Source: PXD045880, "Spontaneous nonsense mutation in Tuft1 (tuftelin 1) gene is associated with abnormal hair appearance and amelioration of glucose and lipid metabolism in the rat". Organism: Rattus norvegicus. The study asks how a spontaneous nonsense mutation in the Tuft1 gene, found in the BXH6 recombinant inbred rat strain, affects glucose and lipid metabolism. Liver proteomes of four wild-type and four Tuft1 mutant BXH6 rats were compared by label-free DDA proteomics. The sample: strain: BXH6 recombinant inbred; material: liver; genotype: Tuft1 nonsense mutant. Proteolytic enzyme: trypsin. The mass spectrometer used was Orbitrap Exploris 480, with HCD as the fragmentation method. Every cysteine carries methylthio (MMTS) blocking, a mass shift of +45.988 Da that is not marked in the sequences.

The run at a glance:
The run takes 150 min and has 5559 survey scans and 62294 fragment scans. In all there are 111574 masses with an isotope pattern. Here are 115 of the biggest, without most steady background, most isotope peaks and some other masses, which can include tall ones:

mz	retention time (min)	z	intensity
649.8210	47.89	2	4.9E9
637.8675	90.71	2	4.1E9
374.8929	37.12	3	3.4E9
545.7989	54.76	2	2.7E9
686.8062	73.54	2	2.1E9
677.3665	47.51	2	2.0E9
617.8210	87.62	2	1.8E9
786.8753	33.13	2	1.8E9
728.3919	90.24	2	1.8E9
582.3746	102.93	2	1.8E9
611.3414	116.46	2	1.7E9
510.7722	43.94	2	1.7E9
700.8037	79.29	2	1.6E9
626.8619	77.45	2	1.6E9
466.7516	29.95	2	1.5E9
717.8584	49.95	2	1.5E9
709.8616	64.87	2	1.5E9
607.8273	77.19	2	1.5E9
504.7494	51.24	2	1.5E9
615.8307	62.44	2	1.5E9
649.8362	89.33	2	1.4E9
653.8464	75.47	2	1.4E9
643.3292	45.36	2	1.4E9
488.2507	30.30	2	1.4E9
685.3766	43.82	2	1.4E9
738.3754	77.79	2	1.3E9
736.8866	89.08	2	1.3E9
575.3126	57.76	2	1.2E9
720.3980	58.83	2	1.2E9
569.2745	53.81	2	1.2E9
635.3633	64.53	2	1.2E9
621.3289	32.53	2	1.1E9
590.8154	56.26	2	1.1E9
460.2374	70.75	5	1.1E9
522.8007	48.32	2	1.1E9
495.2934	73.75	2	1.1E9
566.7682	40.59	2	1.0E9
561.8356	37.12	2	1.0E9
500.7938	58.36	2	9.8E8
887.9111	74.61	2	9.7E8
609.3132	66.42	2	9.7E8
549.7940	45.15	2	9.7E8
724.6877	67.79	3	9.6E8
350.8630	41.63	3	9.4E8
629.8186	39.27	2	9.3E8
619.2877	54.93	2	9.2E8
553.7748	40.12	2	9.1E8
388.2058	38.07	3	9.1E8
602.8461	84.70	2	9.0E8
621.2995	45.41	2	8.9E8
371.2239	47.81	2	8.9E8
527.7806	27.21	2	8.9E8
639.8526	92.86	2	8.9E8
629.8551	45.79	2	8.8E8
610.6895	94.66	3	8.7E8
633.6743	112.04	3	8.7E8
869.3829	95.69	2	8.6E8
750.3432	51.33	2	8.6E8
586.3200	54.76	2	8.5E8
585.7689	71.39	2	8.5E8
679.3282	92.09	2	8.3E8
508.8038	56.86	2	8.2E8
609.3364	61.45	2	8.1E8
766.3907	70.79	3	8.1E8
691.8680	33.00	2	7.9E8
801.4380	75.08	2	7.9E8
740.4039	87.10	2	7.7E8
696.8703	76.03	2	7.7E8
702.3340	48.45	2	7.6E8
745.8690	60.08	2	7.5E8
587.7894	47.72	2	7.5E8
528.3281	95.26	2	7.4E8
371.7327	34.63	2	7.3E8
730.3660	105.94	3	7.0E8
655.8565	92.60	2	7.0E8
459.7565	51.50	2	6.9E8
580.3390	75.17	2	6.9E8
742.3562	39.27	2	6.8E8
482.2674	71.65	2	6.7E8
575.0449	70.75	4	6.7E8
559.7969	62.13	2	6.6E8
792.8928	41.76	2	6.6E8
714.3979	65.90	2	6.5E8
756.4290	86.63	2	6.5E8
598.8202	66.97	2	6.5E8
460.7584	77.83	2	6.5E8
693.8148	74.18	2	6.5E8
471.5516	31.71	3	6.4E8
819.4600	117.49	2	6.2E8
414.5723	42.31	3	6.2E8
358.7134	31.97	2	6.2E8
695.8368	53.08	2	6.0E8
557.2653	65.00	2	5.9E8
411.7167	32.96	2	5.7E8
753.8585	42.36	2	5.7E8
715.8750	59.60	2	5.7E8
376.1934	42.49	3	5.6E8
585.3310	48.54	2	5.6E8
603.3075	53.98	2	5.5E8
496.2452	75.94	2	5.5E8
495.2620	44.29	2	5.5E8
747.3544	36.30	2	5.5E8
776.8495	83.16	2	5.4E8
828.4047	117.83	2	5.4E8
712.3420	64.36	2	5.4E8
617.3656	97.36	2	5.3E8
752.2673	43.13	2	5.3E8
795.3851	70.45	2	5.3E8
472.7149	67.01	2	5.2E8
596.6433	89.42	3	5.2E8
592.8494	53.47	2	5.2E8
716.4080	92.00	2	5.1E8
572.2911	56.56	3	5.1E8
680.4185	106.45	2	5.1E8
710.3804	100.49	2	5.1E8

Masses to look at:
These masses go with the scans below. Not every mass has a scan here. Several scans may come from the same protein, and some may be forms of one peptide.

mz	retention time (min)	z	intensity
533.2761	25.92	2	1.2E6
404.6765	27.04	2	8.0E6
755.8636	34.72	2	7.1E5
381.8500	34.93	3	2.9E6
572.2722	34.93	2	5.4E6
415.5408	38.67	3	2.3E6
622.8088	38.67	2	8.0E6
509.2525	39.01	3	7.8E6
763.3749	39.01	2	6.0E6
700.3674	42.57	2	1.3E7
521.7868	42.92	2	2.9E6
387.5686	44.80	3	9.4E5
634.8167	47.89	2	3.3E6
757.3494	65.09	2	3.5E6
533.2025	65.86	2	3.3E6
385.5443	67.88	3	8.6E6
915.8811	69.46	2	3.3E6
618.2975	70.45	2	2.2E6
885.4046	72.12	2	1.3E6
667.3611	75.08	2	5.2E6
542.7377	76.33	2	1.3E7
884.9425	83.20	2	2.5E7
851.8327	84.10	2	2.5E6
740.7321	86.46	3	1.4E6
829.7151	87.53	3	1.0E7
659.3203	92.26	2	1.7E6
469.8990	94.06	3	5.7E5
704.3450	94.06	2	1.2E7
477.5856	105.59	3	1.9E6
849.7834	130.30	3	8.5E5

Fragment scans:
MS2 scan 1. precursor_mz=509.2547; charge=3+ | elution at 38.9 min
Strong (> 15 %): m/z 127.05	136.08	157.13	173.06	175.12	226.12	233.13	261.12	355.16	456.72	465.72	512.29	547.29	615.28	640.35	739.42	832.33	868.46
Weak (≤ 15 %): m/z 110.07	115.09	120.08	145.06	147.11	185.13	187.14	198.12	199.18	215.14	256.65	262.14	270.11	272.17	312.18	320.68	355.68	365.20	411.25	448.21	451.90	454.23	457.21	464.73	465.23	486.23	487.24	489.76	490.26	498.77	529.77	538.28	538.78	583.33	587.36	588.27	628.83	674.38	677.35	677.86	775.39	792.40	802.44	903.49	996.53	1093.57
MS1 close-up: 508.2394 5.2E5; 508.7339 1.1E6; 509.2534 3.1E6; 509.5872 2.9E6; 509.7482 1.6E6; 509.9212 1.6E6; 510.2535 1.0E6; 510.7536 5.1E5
Assigned peaks:
m/z 110.07: imm H
m/z 136.08: imm Y
m/z 145.06: a2
m/z 173.06: b2
m/z 175.12: y1
m/z 198.12: internal PQ-CO
m/z 226.12: internal PQ
m/z 233.13: internal PY-CO
m/z 256.65: y4²⁺
m/z 261.12: internal PY
m/z 270.11: b3
m/z 312.18: y2
m/z 320.68: y6²⁺
m/z 355.16: internal PQE
m/z 411.25: y3
m/z 451.90: y12³⁺
m/z 454.23: internal PQEV
m/z 486.23: internal PYPQ
m/z 489.76: y9-H2O²⁺
m/z 490.26: y9-NH3²⁺
m/z 498.77: y9²⁺
m/z 512.29: y4
m/z 538.28: y10-H2O²⁺
m/z 538.78: y10-H2O²⁺+i
m/z 547.29: y10²⁺
m/z 583.33: y5
m/z 615.28: internal PYPQE
m/z 628.83: y11²⁺
m/z 640.35: y6
m/z 677.35: y12²⁺
m/z 739.42: y7
m/z 868.46: y8
m/z 996.53: y9
m/z 1093.57: y10
Best candidate: GDPYPQEVGATVHR, 0.99

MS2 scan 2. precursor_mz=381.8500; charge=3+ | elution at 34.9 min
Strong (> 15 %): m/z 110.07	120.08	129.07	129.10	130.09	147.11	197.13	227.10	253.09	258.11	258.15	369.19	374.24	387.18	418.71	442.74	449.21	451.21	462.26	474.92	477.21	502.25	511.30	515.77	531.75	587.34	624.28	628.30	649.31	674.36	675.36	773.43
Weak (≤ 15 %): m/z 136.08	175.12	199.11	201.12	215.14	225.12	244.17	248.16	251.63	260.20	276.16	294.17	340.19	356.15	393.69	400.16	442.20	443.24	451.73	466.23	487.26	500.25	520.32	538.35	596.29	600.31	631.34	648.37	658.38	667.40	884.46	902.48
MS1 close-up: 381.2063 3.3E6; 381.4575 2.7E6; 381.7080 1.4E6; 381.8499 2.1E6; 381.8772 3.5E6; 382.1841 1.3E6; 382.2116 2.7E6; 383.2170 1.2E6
Assigned peaks:
m/z 110.07: imm H
m/z 120.08: imm F
m/z 129.10: y1-H2O
m/z 130.09: y1-NH3
m/z 147.11: y1
m/z 215.14: a2
m/z 225.12: b2-H2O
m/z 251.63: y4²⁺
m/z 258.15: y2-H2O
m/z 276.16: y2
m/z 356.15: internal PEE
m/z 393.69: y6²⁺
m/z 400.16: internal DHF
m/z 442.20: y7-H2O²⁺
m/z 451.21: y7²⁺
m/z 477.21: b4-H2O
m/z 502.25: y4
m/z 624.28: b5-H2O
Best candidate: ELDHFPEEK, 0.99

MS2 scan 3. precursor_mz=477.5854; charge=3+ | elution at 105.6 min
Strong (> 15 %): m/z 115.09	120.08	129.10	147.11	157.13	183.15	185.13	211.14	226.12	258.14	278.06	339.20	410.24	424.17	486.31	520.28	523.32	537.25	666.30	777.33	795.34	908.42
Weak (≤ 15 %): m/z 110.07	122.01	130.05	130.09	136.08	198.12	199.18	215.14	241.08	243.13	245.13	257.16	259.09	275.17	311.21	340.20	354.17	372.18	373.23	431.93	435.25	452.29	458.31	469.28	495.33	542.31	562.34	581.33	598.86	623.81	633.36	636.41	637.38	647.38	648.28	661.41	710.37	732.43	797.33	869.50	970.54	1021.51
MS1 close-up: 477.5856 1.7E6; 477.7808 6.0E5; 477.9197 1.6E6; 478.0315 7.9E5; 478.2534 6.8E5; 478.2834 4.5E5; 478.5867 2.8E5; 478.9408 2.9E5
Assigned peaks:
m/z 129.10: y1-H2O
m/z 130.09: y1-NH3
m/z 147.11: y1
m/z 157.13: a2
m/z 185.13: b2
m/z 198.12: internal PQ-CO
m/z 215.14: internal LE-CO
m/z 226.12: internal PQ
m/z 241.08: internal EE-H2O
m/z 243.13: internal LE
m/z 257.16: y2-H2O
m/z 258.14: y2-NH3
m/z 259.09: internal EE
m/z 275.17: y2
m/z 278.06: internal CQ
m/z 339.20: internal PQI
m/z 354.17: internal LEE-H2O
m/z 372.18: internal LEE
m/z 410.24: b4
m/z 424.17: y3
m/z 452.29: internal PQIL
m/z 495.33: a5
m/z 523.32: b5
m/z 537.25: y4
m/z 581.33: internal PQILE
m/z 623.81: y10²⁺
m/z 648.28: y5-H2O
m/z 666.30: y5
m/z 710.37: internal PQILEE
m/z 777.33: y6-H2O
m/z 795.34: y6
m/z 908.42: y7
m/z 1021.51: y8
Best candidate: LAPQILEEICQK, 0.99

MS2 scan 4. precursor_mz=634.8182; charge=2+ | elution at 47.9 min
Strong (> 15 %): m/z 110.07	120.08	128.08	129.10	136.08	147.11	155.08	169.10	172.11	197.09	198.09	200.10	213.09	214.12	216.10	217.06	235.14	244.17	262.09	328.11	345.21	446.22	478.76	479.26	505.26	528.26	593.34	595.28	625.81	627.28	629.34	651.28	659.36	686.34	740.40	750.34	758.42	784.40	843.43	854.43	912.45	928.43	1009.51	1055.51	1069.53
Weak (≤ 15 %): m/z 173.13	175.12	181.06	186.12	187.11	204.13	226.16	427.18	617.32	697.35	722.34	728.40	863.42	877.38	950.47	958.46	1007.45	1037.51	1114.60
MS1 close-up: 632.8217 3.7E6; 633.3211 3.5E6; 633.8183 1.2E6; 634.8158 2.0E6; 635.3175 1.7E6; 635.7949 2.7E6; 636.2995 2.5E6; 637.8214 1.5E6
Assigned peaks:
m/z 120.08: imm F
m/z 129.10: y1-H2O
m/z 147.11: y1
m/z 172.11: a2
m/z 200.10: b2
m/z 226.16: y2-H2O
m/z 244.17: y2
m/z 345.21: y3
m/z 593.34: y5
m/z 625.81: prec-H2O²⁺
m/z 740.40: y6
m/z 854.43: y7
m/z 1007.45: b9-H2O
m/z 1069.53: y9
Best candidate: QASQNFTFTPK, 0.99
Likely co-fragmented peptide: M[Oxidation]NPQSAFFQGK/2 at m/z 635.80, with y2 204.13, b2 262.09, y4 479.26, y7 784.40, y8 912.45, y9 1009.51

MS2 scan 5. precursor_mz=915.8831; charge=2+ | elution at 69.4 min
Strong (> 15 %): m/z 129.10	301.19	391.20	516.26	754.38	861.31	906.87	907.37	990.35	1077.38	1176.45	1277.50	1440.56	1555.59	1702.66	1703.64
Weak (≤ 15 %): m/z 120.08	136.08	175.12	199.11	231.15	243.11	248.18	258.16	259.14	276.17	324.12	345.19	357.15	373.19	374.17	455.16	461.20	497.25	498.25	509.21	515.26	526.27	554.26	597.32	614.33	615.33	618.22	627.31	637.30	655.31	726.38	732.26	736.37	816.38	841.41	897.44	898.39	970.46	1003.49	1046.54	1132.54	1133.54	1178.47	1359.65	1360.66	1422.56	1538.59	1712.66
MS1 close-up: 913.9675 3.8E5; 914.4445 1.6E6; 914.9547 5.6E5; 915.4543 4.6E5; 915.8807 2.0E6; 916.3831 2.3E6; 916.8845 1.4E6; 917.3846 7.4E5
Assigned peaks:
m/z 120.08: imm F
m/z 136.08: imm Y
m/z 175.12: y1
m/z 248.18: a2
m/z 258.16: b2-H2O
m/z 259.14: b2-NH3
m/z 276.17: b2
m/z 324.12: y2
m/z 373.19: b3-H2O
m/z 374.17: b3-NH3
m/z 391.20: b3
m/z 455.16: y3
m/z 526.27: a4
m/z 554.26: b4
m/z 618.22: y4
m/z 627.31: a5
m/z 637.30: b5-H2O
m/z 655.31: b5
m/z 726.38: a6
m/z 732.26: y5
m/z 736.37: b6-H2O
m/z 754.38: b6
m/z 841.41: b7
m/z 861.31: y6
m/z 906.87: prec-H2O²⁺
m/z 907.37: prec-NH3²⁺
m/z 970.46: b8
m/z 990.35: y7
m/z 1077.38: y8
m/z 1176.45: y9
m/z 1277.50: y10
m/z 1422.56: y11-H2O
m/z 1440.56: y11
m/z 1555.59: y12
m/z 1702.66: y13
Best candidate: KFDYTVSEENYMCR, 0.99

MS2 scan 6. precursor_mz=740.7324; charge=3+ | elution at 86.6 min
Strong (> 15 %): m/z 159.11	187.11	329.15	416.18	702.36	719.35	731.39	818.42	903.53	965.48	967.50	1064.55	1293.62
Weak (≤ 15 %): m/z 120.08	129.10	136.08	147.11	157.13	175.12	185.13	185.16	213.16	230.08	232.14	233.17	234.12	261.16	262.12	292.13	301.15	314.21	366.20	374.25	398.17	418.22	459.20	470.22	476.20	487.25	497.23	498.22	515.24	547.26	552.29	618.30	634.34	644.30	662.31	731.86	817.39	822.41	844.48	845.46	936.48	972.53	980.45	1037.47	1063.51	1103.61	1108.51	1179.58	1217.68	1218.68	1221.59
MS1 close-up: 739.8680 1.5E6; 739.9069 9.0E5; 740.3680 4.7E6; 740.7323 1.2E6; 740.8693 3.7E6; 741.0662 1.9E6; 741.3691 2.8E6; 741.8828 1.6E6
Assigned peaks:
m/z 129.10: y1-H2O
m/z 136.08: imm Y
m/z 147.11: y1
m/z 185.16: a2
m/z 213.16: b2
m/z 314.21: b3
m/z 366.20: y7²⁺
m/z 634.34: y6
m/z 731.39: y7
m/z 844.48: y8
m/z 972.53: y9
Best candidate: VLTPASTLQSSYQIPSEASIK, 0.90
Likely co-fragmented peptide: LFLAGYDPTPTMR/2 at m/z 741.38, with y1 175.12, b2 261.16, y6 702.36, y7 817.39, y8 980.45, y9 1037.47, y10 1108.51, y11 1221.59

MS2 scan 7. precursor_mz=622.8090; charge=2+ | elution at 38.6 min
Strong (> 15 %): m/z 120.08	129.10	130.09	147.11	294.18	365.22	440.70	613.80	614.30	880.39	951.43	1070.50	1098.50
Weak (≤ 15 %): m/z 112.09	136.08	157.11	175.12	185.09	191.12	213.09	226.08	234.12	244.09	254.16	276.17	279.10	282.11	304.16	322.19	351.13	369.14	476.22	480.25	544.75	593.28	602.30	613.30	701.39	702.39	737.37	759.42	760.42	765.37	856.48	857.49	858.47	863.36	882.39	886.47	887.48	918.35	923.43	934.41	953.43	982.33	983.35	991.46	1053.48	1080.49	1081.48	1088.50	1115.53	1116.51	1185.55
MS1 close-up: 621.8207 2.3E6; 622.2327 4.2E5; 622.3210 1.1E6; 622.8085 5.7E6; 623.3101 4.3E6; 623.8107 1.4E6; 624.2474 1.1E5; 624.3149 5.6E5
Assigned peaks:
m/z 112.09: imm R-NH3
m/z 120.08: imm F
m/z 129.10: y1-H2O
m/z 130.09: y1-NH3
m/z 136.08: imm Y
m/z 147.11: y1
m/z 254.16: b2
m/z 276.17: y2-H2O
m/z 279.10: internal YD
m/z 294.18: y2
m/z 365.22: y3
m/z 440.70: b8²⁺
m/z 476.22: b9²⁺
m/z 480.25: y4
m/z 544.75: y10²⁺
m/z 602.30: b6
m/z 613.80: prec-H2O²⁺
m/z 614.30: prec-NH3²⁺
m/z 737.37: a7
m/z 765.37: b7
m/z 863.36: b8-NH3
m/z 880.39: b8
m/z 923.43: a9
m/z 934.41: b9-NH3
m/z 951.43: b9
m/z 991.46: y9
m/z 1070.50: y10-H2O
m/z 1080.49: b10-H2O
m/z 1081.48: b10-NH3
m/z 1088.50: y10
m/z 1098.50: b10
Best candidate: RPGYGAYDAFK, 0.99

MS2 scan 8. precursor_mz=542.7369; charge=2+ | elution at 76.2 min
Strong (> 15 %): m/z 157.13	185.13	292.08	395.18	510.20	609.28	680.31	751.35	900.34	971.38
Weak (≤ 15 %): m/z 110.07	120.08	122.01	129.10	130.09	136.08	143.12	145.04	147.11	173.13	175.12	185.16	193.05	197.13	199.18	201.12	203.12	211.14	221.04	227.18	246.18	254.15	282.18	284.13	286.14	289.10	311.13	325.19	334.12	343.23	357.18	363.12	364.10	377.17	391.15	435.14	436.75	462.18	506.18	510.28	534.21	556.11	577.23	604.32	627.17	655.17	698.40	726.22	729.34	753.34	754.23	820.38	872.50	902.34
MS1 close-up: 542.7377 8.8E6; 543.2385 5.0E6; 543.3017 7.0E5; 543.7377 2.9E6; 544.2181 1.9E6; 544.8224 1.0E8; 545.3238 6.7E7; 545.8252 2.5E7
Assigned peaks:
m/z 129.10: y1-H2O
m/z 130.09: y1-NH3
m/z 147.11: y1
m/z 157.13: a2
m/z 185.13: b2
m/z 193.05: internal AC-CO
m/z 221.04: internal AC
m/z 246.18: y2
m/z 286.14: internal AVD
m/z 292.08: internal ACA
m/z 334.12: b3
m/z 357.18: internal AAVD
m/z 363.12: internal ACAA
m/z 364.10: internal VDC
m/z 377.17: y3-H2O
m/z 391.15: internal CAAV
m/z 395.18: y3
m/z 435.14: internal AVDC
m/z 510.20: y4
m/z 609.28: y5
m/z 680.31: y6
m/z 751.35: y7
m/z 900.34: y8
m/z 971.38: y9
Best candidate: IACAAVDCVK, 0.99

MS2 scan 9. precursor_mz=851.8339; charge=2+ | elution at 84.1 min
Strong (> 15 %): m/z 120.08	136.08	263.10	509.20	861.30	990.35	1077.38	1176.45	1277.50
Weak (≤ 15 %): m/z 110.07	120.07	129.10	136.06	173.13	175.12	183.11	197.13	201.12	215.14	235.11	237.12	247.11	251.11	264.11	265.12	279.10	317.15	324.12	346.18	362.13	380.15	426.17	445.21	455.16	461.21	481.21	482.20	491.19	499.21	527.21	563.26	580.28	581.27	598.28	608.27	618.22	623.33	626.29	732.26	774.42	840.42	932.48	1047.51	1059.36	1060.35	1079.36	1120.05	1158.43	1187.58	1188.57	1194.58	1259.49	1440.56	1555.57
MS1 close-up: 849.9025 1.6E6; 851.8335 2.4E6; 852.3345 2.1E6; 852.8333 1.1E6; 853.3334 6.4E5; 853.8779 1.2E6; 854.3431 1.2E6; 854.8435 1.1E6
Against scan 5, this peptide measures about 128.10 Da lighter. Shared peaks include that scan's y5, y6, y7, y8, y9, y10, y11 and y12. Shifted by that mass: that scan's b3 to 263.10 (b2 here), b4 to 426.17 (b3 here), b5 to 527.21 (b4 here), b6 to 626.29 (b5 here).
Assigned peaks:
m/z 175.12: y1
m/z 183.11: internal TV-H2O
m/z 201.12: internal TV
m/z 235.11: a2
m/z 237.12: internal YT-CO
m/z 247.11: internal YT-H2O
m/z 263.10: b2
m/z 265.12: internal YT
m/z 324.12: y2
m/z 380.15: internal DYT
m/z 426.17: b3
m/z 455.16: y3
m/z 509.20: b4-H2O
m/z 527.21: b4
m/z 598.28: a5
m/z 608.27: b5-H2O
m/z 618.22: y4
m/z 626.29: b5
m/z 732.26: y5
m/z 861.30: y6
m/z 990.35: y7
m/z 1059.36: y8-H2O
m/z 1060.35: y8-NH3
m/z 1077.38: y8
m/z 1158.43: y9-H2O
m/z 1176.45: y9
m/z 1259.49: y10-H2O
m/z 1277.50: y10
m/z 1440.56: y11
m/z 1555.57: y12
Best candidate: FDYTVSEENYMCR, 0.99

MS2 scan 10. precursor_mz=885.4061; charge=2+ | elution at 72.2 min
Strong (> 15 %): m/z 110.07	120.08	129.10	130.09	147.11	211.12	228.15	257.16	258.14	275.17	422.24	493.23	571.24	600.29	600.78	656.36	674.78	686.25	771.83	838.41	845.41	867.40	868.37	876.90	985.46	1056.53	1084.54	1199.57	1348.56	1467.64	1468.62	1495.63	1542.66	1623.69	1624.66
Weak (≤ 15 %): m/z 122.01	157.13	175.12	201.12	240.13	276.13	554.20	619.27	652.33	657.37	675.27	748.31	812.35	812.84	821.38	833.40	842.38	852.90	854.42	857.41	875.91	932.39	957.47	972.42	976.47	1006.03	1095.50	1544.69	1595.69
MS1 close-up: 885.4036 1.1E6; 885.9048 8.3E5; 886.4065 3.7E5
Assigned peaks:
m/z 120.08: imm F
m/z 129.10: y1-H2O
m/z 130.09: y1-NH3
m/z 147.11: y1
m/z 211.12: b2-NH3
m/z 228.15: b2
m/z 257.16: y2-H2O
m/z 258.14: y2-NH3
m/z 275.17: y2
m/z 422.24: y3
m/z 493.23: b9²⁺
m/z 554.20: y4-NH3
m/z 571.24: y4
m/z 600.29: b11²⁺
m/z 652.33: b6
m/z 674.78: b12²⁺
m/z 686.25: y5
m/z 748.31: b13²⁺
m/z 771.83: y13²⁺
m/z 812.35: b14²⁺
m/z 821.38: b8-NH3
m/z 838.41: b8
m/z 876.90: prec-NH3²⁺
m/z 932.39: y7
m/z 985.46: b9
m/z 1084.54: b10
m/z 1199.57: b11
m/z 1348.56: b12
m/z 1467.64: a13
m/z 1495.63: b13
m/z 1542.66: y13
m/z 1595.69: a14
m/z 1623.69: b14
Best candidate: ARPPTEGEFVDCFQK, 0.99

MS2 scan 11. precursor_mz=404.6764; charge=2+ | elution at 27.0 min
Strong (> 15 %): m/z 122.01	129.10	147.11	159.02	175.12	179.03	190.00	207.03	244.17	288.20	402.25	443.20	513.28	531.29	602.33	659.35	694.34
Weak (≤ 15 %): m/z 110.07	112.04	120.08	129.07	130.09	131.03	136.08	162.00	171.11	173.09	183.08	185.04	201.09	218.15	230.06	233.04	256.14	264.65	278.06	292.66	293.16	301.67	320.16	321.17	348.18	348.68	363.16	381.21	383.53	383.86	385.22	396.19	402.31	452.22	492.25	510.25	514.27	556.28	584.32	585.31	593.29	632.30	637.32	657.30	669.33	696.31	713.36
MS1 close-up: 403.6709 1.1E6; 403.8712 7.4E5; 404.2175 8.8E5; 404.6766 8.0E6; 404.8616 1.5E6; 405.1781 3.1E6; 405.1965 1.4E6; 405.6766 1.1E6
Assigned peaks:
m/z 122.01: a1
m/z 129.07: internal GA
m/z 173.09: internal AE-CO
m/z 175.12: y1
m/z 179.03: a2
m/z 183.08: internal AE-H2O
m/z 201.09: internal AE
m/z 207.03: b2
m/z 278.06: b3
m/z 288.20: y2
m/z 292.66: y5-H2O²⁺
m/z 293.16: y5-NH3²⁺
m/z 301.67: y5²⁺
m/z 321.17: y6-H2O²⁺
m/z 385.22: y3-NH3
m/z 402.25: y3
m/z 513.28: y4-H2O
m/z 531.29: y4
m/z 584.32: y5-H2O
m/z 602.33: y5
m/z 659.35: y6
Best candidate: CGAENIR, 0.99
Likely co-fragmented peptide: GRNDLM[Oxidation]EYAK/3 at m/z 404.86, with y1 147.11, y2 218.15, y3 381.21, b4 443.20, y4 510.25, b5 556.28

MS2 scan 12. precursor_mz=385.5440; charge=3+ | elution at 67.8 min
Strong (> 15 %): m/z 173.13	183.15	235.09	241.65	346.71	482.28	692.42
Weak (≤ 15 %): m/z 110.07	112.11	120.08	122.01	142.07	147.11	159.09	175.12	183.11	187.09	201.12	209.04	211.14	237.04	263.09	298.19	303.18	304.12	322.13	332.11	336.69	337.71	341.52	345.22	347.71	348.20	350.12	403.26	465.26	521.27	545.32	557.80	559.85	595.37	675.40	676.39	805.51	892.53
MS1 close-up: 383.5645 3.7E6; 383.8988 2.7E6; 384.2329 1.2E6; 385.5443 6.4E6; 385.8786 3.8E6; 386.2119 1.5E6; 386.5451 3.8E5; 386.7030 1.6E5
Assigned peaks:
m/z 110.07: imm H
m/z 173.13: internal SI-CO
m/z 175.12: y1
m/z 183.11: internal SI-H2O
m/z 183.15: internal IP-CO
m/z 201.12: internal SI
m/z 209.04: internal CS-CO
m/z 211.14: internal IP
m/z 235.09: a2
m/z 237.04: internal CS
m/z 241.65: y4²⁺
m/z 263.09: b2
m/z 298.19: y5²⁺
m/z 322.13: a3
m/z 332.11: b3-H2O
m/z 345.22: y3
m/z 346.71: y6²⁺
m/z 348.20: internal PIH
m/z 350.12: b3
m/z 403.26: y7²⁺
m/z 465.26: y4-NH3
m/z 482.28: y4
m/z 521.27: y9²⁺
m/z 595.37: y5
m/z 675.40: y6-NH3
m/z 692.42: y6
m/z 805.51: y7
m/z 892.53: y8
Best candidate: LCSIPIHGIR, 0.99

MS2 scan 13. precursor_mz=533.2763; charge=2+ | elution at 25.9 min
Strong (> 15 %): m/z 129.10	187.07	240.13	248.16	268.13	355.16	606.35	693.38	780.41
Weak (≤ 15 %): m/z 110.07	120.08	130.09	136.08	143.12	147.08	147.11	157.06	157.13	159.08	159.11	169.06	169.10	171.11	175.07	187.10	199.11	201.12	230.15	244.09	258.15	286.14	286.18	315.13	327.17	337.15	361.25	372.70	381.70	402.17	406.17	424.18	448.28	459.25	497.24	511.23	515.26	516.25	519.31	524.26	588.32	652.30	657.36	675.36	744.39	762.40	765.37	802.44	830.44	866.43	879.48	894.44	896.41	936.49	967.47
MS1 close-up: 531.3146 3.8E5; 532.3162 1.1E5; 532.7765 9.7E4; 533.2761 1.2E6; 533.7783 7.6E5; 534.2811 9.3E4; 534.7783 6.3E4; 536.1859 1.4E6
Assigned peaks:
m/z 129.10: y1-H2O
m/z 130.09: y1-NH3
m/z 147.08: internal SS-CO
m/z 147.11: y1
m/z 157.06: internal SS-H2O
m/z 159.08: a2
m/z 169.06: b2-H2O
m/z 175.07: internal SS
m/z 187.07: b2
m/z 201.12: internal SI
m/z 230.15: y2-H2O
m/z 248.16: y2
m/z 258.15: a3
m/z 268.13: b3-H2O
m/z 286.14: b3
m/z 355.16: b4-H2O
m/z 361.25: y3
m/z 381.70: y8-H2O²⁺
m/z 448.28: y4
m/z 519.31: y5
m/z 606.35: y6
m/z 675.36: y7-H2O
m/z 693.38: y7
m/z 762.40: y8-H2O
m/z 780.41: y8
m/z 879.48: y9
m/z 936.49: y10
Best candidate: EGVSSSASITK, 0.99

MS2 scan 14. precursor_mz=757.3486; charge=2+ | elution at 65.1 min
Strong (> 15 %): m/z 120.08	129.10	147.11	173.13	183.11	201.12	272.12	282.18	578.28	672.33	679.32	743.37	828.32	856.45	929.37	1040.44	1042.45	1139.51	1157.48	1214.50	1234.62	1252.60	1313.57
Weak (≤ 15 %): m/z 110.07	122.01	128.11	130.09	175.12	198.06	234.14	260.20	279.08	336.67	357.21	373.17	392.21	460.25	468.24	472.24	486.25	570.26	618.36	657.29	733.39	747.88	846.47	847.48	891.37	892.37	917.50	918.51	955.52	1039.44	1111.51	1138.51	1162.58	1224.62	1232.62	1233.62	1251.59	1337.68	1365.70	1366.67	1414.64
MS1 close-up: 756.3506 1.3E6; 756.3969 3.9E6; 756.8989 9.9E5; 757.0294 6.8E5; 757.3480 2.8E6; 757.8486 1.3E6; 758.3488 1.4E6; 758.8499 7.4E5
Assigned peaks:
m/z 129.10: y1-H2O
m/z 130.09: y1-NH3
m/z 147.11: y1
m/z 173.13: a2
m/z 183.11: b2-H2O
m/z 201.12: b2
m/z 234.14: y2
m/z 272.12: internal VGD
m/z 282.18: b3-H2O
m/z 357.21: b4
m/z 373.17: internal TVGD
m/z 392.21: y4
m/z 472.24: b5
m/z 578.28: y6
m/z 657.29: y13²⁺
m/z 679.32: y7
m/z 828.32: y8
m/z 929.37: y9
m/z 1042.45: y10
m/z 1157.48: y11
m/z 1214.50: y12
m/z 1313.57: y13
Best candidate: VTVGDITCTGEGTSK, 0.99
Likely co-fragmented peptide: M[Oxidation]MADEALDSGLVSR/2 at m/z 755.85, with y1 175.12, b2 279.08, y6 618.36, y7 733.39, y8 846.47, y12 1232.62

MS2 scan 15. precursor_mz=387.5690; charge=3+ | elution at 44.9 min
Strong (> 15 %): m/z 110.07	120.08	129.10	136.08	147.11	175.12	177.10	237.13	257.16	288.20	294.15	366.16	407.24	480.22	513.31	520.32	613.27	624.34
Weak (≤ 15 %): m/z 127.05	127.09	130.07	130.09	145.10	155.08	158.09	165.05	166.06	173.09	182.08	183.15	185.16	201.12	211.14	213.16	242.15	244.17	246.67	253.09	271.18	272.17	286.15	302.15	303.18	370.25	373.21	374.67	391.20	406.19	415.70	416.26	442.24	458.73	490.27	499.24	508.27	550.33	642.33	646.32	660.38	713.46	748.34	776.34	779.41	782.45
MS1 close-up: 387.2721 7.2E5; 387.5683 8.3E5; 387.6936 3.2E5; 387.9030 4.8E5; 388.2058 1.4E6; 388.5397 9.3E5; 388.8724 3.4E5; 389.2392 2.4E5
Assigned peaks:
m/z 110.07: imm H
m/z 158.09: y1-NH3
m/z 175.12: y1
m/z 237.13: b2
m/z 257.16: y4²⁺
m/z 286.15: y2-NH3
m/z 294.15: b3
m/z 303.18: y2
m/z 407.24: b4
m/z 416.26: y3
m/z 513.31: y4
m/z 520.32: b5
m/z 624.34: y5-NH3
Best candidate: VHGLLQPLQR, 0.99
Likely co-fragmented peptide: FVHDNYVIR/3 at m/z 388.21, with y2 288.20, y4 550.33, b5 613.27, b6 776.34, y6 779.41

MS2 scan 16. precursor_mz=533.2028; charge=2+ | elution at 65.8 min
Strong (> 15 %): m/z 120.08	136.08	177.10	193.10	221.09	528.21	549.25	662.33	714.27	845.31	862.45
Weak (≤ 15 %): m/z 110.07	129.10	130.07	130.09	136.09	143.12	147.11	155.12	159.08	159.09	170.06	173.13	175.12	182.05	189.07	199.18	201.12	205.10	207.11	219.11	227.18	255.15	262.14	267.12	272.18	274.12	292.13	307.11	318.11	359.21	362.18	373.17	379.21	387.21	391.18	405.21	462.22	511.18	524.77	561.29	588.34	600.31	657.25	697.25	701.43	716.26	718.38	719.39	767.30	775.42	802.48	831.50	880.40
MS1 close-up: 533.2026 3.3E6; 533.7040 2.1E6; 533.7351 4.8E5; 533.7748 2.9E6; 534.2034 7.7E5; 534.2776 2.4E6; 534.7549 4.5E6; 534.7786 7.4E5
Assigned peaks:
m/z 120.08: imm F
m/z 136.08: imm Y
m/z 175.12: y1
m/z 177.10: internal GF-CO
m/z 189.07: internal MG
m/z 193.10: a2
m/z 205.10: internal GF
m/z 221.09: b2
m/z 318.11: internal MGE
m/z 362.18: y3-NH3
m/z 379.21: y3
m/z 511.18: y4-NH3
m/z 528.21: y4
m/z 657.25: y5
m/z 697.25: y6-NH3
m/z 714.27: y6
m/z 845.31: y7
Best candidate: GYMGECGFR, 0.99

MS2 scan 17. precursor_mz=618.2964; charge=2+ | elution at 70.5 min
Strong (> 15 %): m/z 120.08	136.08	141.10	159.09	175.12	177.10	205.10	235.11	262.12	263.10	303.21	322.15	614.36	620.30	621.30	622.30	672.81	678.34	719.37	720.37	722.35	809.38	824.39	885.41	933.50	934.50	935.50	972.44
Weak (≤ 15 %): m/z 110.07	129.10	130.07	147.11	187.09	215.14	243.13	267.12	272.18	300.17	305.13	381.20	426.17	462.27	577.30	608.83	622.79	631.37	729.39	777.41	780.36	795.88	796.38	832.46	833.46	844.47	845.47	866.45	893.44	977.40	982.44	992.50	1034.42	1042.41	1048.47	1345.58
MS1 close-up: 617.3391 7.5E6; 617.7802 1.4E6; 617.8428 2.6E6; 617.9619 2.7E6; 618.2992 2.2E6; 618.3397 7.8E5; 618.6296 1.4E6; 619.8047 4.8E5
Assigned peaks:
m/z 129.10: y1-H2O
m/z 147.11: y1
m/z 631.37: y5
m/z 845.47: y7
m/z 992.50: y8
Best candidate: ENM[Oxidation]DVLEELK, 0.90
Likely co-fragmented peptide: DFYMTDSISR/2 at m/z 617.78, with y1 175.12, b2 263.10, b3 426.17, y4 462.27, y5 577.30, y6 678.34, y7 809.38, y8 972.44

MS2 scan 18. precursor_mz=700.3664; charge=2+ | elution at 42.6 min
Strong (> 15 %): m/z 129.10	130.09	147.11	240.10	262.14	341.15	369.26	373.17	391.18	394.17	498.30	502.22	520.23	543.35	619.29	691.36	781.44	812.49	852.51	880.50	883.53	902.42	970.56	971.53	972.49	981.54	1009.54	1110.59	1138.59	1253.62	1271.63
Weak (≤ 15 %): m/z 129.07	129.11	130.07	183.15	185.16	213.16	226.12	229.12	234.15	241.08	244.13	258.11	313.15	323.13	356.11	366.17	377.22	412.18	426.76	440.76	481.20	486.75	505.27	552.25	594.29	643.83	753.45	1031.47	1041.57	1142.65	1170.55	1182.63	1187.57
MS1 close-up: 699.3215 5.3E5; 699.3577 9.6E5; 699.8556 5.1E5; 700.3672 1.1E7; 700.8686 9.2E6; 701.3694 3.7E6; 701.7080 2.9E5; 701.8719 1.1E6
Assigned peaks:
m/z 129.10: y1-H2O
m/z 129.11: imm R
m/z 130.09: y1-NH3
m/z 147.11: y1
m/z 185.16: a2
m/z 213.16: b2
m/z 229.12: internal VE
m/z 244.13: y2-H2O
m/z 262.14: y2
m/z 369.26: b3
m/z 373.17: y3-H2O
m/z 391.18: y3
m/z 440.76: b7²⁺
m/z 498.30: b4
m/z 502.22: y4-H2O
m/z 505.27: b8²⁺
m/z 520.23: y4
m/z 594.29: y9²⁺
m/z 619.29: y5
m/z 643.83: y10²⁺
m/z 691.36: prec-H2O²⁺
m/z 753.45: a6
m/z 781.44: b6
m/z 852.51: a7
m/z 880.50: b7
m/z 902.42: y7
m/z 1009.54: b8
m/z 1031.47: y8
m/z 1110.59: a9
m/z 1138.59: b9
m/z 1170.55: y9-NH3
m/z 1187.57: y9
m/z 1253.62: b10
Best candidate: IVREPWVEEDK, 0.99

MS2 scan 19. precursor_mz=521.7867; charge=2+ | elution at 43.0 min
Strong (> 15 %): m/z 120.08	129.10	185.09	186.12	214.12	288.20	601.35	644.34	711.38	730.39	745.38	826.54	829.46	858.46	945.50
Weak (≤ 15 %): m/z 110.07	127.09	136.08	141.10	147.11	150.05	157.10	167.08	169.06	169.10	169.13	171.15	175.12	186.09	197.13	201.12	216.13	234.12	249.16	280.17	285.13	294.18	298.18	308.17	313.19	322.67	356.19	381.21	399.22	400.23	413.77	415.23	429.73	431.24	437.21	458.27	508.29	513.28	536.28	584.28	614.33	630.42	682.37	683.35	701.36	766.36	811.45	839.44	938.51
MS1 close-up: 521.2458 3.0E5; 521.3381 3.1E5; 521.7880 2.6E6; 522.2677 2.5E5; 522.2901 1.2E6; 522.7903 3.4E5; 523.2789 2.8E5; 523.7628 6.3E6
Assigned peaks:
m/z 110.07: imm H
m/z 120.08: imm F
m/z 129.10: y1-H2O
m/z 147.11: y1
m/z 186.12: a2
m/z 214.12: b2
m/z 294.18: y2
m/z 308.17: internal GIH
m/z 313.19: b3
m/z 399.22: internal VEGI
m/z 415.23: y7²⁺
m/z 431.24: y3
m/z 437.21: internal EGIH
m/z 601.35: y5
m/z 730.39: y6
m/z 811.45: y7-H2O
m/z 829.46: y7
Best candidate: NVVEGIHFK, 0.99

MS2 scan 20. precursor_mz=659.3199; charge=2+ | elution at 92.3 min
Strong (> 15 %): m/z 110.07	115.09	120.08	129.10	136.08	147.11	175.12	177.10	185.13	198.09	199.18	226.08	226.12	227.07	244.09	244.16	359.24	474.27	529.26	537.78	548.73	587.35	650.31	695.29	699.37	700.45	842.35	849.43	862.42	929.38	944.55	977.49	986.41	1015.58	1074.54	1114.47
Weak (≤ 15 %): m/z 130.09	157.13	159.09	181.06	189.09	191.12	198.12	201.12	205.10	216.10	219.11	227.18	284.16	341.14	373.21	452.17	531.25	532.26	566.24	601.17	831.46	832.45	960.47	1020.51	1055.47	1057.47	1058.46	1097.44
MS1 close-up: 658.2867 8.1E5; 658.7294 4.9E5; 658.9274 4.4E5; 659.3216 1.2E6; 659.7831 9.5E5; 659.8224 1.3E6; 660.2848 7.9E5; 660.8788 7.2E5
Assigned peaks:
m/z 157.13: internal LA-CO
m/z 175.12: y1
m/z 185.13: internal LA
m/z 198.12: internal PQ-CO
m/z 199.18: internal LL-CO
m/z 216.10: a2
m/z 226.08: b2-H2O
m/z 226.12: internal PQ
m/z 227.07: b2-NH3
m/z 227.18: internal LL
m/z 244.09: b2
m/z 341.14: b3
m/z 359.24: y3
m/z 474.27: y4
m/z 529.26: y9-NH3²⁺
m/z 537.78: y9²⁺
m/z 587.35: y5
m/z 601.17: b5-NH3
m/z 650.31: prec-H2O²⁺
m/z 849.43: y7
m/z 960.47: y8-NH3
m/z 977.49: y8
m/z 1074.54: y9
Best candidate: QDPQCLLDLAR, 0.99

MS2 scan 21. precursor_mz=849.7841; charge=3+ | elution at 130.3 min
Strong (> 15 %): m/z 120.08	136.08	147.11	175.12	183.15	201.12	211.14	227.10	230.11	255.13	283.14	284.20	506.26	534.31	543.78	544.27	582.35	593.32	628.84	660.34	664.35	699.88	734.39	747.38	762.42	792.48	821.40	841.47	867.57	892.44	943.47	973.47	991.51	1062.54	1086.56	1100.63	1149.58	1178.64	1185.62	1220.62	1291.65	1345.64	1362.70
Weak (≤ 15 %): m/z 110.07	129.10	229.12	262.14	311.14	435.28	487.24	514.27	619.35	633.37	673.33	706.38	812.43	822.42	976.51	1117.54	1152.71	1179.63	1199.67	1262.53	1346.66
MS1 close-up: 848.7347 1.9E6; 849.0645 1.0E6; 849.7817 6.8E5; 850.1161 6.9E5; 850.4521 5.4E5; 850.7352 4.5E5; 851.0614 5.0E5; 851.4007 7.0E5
Assigned peaks:
m/z 120.08: imm F
m/z 129.10: y1-H2O
m/z 147.11: y1
m/z 183.15: internal LP-CO
m/z 201.12: internal LS
m/z 211.14: internal LP
m/z 227.10: internal PE
m/z 230.11: internal AAS
m/z 262.14: y2
m/z 284.20: internal LVA
m/z 487.24: b8²⁺
m/z 506.26: y4
m/z 543.78: b9²⁺
m/z 593.32: b10²⁺
m/z 619.35: y5
m/z 628.84: b11²⁺
m/z 660.34: b5
m/z 664.35: b12²⁺
m/z 673.33: y14-NH3²⁺
m/z 699.88: b13²⁺
m/z 706.38: y6
m/z 734.39: b14-H2O²⁺
m/z 747.38: b6
m/z 821.40: y7
m/z 892.44: y8
m/z 973.47: b8
m/z 991.51: y9
m/z 1062.54: y10
m/z 1086.56: b9
m/z 1149.58: y11
m/z 1185.62: b10
m/z 1220.62: y12
m/z 1291.65: y13
m/z 1362.70: y14
Best candidate: RNEFLSPELVAAASAVADSLPFDK, 0.90

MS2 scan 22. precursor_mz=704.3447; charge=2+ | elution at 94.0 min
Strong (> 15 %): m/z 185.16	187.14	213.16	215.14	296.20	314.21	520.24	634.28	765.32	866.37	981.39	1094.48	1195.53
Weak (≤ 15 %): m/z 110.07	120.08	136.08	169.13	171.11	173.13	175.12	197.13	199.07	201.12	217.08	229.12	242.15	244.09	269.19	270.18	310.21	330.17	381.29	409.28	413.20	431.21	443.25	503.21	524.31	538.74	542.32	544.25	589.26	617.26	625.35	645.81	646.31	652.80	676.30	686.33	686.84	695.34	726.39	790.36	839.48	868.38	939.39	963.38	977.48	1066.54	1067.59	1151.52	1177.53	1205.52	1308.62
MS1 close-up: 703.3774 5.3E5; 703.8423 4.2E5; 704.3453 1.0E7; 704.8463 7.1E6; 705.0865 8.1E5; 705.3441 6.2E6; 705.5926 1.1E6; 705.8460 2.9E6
Assigned peaks:
m/z 175.12: y1
m/z 185.16: a2
m/z 187.14: internal LT-CO
m/z 197.13: internal LT-H2O
m/z 199.07: internal DT-H2O
m/z 201.12: internal LD-CO
m/z 213.16: b2
m/z 215.14: internal LT
m/z 217.08: internal DT
m/z 229.12: internal LD
m/z 296.20: b3-H2O
m/z 314.21: b3
m/z 330.17: internal TLD
m/z 409.28: b4-H2O
m/z 431.21: internal TLDT
m/z 443.25: internal LTLD
m/z 503.21: y4-NH3
m/z 520.24: y4
m/z 524.31: b5-H2O
m/z 538.74: y9-H2O²⁺
m/z 542.32: b5
m/z 589.26: y10-H2O²⁺
m/z 617.26: y5-NH3
m/z 634.28: y5
m/z 645.81: y11-H2O²⁺
m/z 646.31: y11-H2O²⁺+i
m/z 695.34: prec-H2O²⁺
m/z 765.32: y6
m/z 866.37: y7
m/z 963.38: y8-H2O
m/z 981.39: y8
m/z 1094.48: y9
m/z 1195.53: y10
m/z 1308.62: y11
Best candidate: VLTLDTMNPCVR, 0.99

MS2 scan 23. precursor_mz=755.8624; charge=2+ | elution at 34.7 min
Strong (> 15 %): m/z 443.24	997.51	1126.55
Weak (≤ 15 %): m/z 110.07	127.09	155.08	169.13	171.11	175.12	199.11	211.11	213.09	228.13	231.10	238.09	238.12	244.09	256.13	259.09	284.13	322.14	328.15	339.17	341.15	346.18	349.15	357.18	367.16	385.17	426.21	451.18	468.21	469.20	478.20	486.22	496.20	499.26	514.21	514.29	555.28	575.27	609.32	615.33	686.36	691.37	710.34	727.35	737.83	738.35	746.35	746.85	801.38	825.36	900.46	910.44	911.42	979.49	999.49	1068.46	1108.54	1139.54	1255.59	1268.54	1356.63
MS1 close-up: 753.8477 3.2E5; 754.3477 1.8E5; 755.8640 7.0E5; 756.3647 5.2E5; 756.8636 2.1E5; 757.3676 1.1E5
Assigned peaks:
m/z 127.09: a2
m/z 155.08: b2
m/z 171.11: internal PT-CO
m/z 175.12: y1
m/z 199.11: internal PT
m/z 213.09: internal TE-H2O
m/z 228.13: a3
m/z 231.10: internal TE
m/z 238.12: b3-H2O
m/z 256.13: b3
m/z 259.09: internal EE
m/z 328.15: internal PTE
m/z 346.18: y3
m/z 357.18: a4
m/z 367.16: b4-H2O
m/z 385.17: b4
m/z 426.21: y4-NH3
m/z 443.24: y4
m/z 486.22: a5
m/z 496.20: b5-H2O
m/z 499.26: y10²⁺
m/z 514.21: b5
m/z 555.28: internal PVDATA
m/z 686.36: y7
m/z 710.34: b7
m/z 727.35: y14²⁺
m/z 746.85: prec-H2O²⁺
m/z 801.38: y8
m/z 825.36: b8
m/z 900.46: y9
m/z 979.49: y10-H2O
m/z 997.51: y10
m/z 1108.54: y11-H2O
m/z 1126.55: y11
m/z 1255.59: y12
m/z 1356.63: y13
Best candidate: GPTEEPVDATAPGNR, 0.99

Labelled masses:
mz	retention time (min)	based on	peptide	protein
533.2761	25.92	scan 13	EGVSSSASITK	Dsg2
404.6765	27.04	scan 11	CGAENIR	Fech
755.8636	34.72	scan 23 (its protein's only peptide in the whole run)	GPTEEPVDATAPGNR	Sdhaf1 (rests on one peptide)
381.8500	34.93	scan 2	ELDHFPEEK	Fech
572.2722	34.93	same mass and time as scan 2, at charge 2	ELDHFPEEK	Fech
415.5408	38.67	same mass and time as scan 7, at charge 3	RPGYGAYDAFK	Eif2s1
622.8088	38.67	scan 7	RPGYGAYDAFK	Eif2s1
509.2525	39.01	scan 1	GDPYPQEVGATVHR	Fech
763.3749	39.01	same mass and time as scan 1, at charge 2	GDPYPQEVGATVHR	Fech
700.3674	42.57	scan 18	IVREPWVEEDK	Hpd
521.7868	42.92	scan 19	NVVEGIHFK	Dsg2
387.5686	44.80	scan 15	VHGLLQPLQR	Mlkl
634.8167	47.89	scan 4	QASQNFTFTPK	Nars2
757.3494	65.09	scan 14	VTVGDITCTGEGTSK	Prkra
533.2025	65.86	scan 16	GYMGECGFR	Gpt
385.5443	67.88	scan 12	LCSIPIHGIR	Impa1
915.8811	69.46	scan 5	KFDYTVSEENYMCR	Gnpnat1
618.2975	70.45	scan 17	ENM[Oxidation]DVLEELK	Hpd
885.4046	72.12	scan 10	ARPPTEGEFVDCFQK	Epidermal growth factor receptor kinase substrate 8-like protein 2 (A6HXU8)
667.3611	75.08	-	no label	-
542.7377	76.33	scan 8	IACAAVDCVK	Pdia5
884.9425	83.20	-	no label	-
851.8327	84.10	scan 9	FDYTVSEENYMCR	Gnpnat1
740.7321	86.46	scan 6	VLTPASTLQSSYQIPSEASIK	Dsg2
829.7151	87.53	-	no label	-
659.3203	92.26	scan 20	QDPQCLLDLAR	Tp53rka
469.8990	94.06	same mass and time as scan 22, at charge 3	VLTLDTMNPCVR	Gpt
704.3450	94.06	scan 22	VLTLDTMNPCVR	Gpt
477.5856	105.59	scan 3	LAPQILEEICQK	A1cf
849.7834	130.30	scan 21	RNEFLSPELVAAASAVADSLPFDK	Mrps31

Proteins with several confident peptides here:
- Scans 1, 2 and 11: 3 peptides of Ferrochelatase (Fech, A0A8I6GEM4). These scans cover residues 274-282, 303-316 and 390-396 of its 453 residues.
- Scans 5 and 9: 2 peptides of Glucosamine 6-phosphate N-acetyltransferase (Gnpnat1, A6KDZ8). These scans cover residues 167-180 of its 184 residues.
- Scans 6, 13 and 19: 3 peptides of Desmoglein 2 (Dsg2, A0A8I6AG90). These scans cover residues 387-395, 709-719 and 1063-1083 of its 1131 residues.
- Scans 16 and 22: 2 peptides of Alanine aminotransferase 1 (Gpt, P25409). These scans cover residues 20-31 and 315-323 of its 496 residues.
- Scans 17 and 18: 2 peptides of 4-hydroxyphenylpyruvate dioxygenase (Hpd, P32755). These scans cover residues 117-127 and 312-321 of its 393 residues.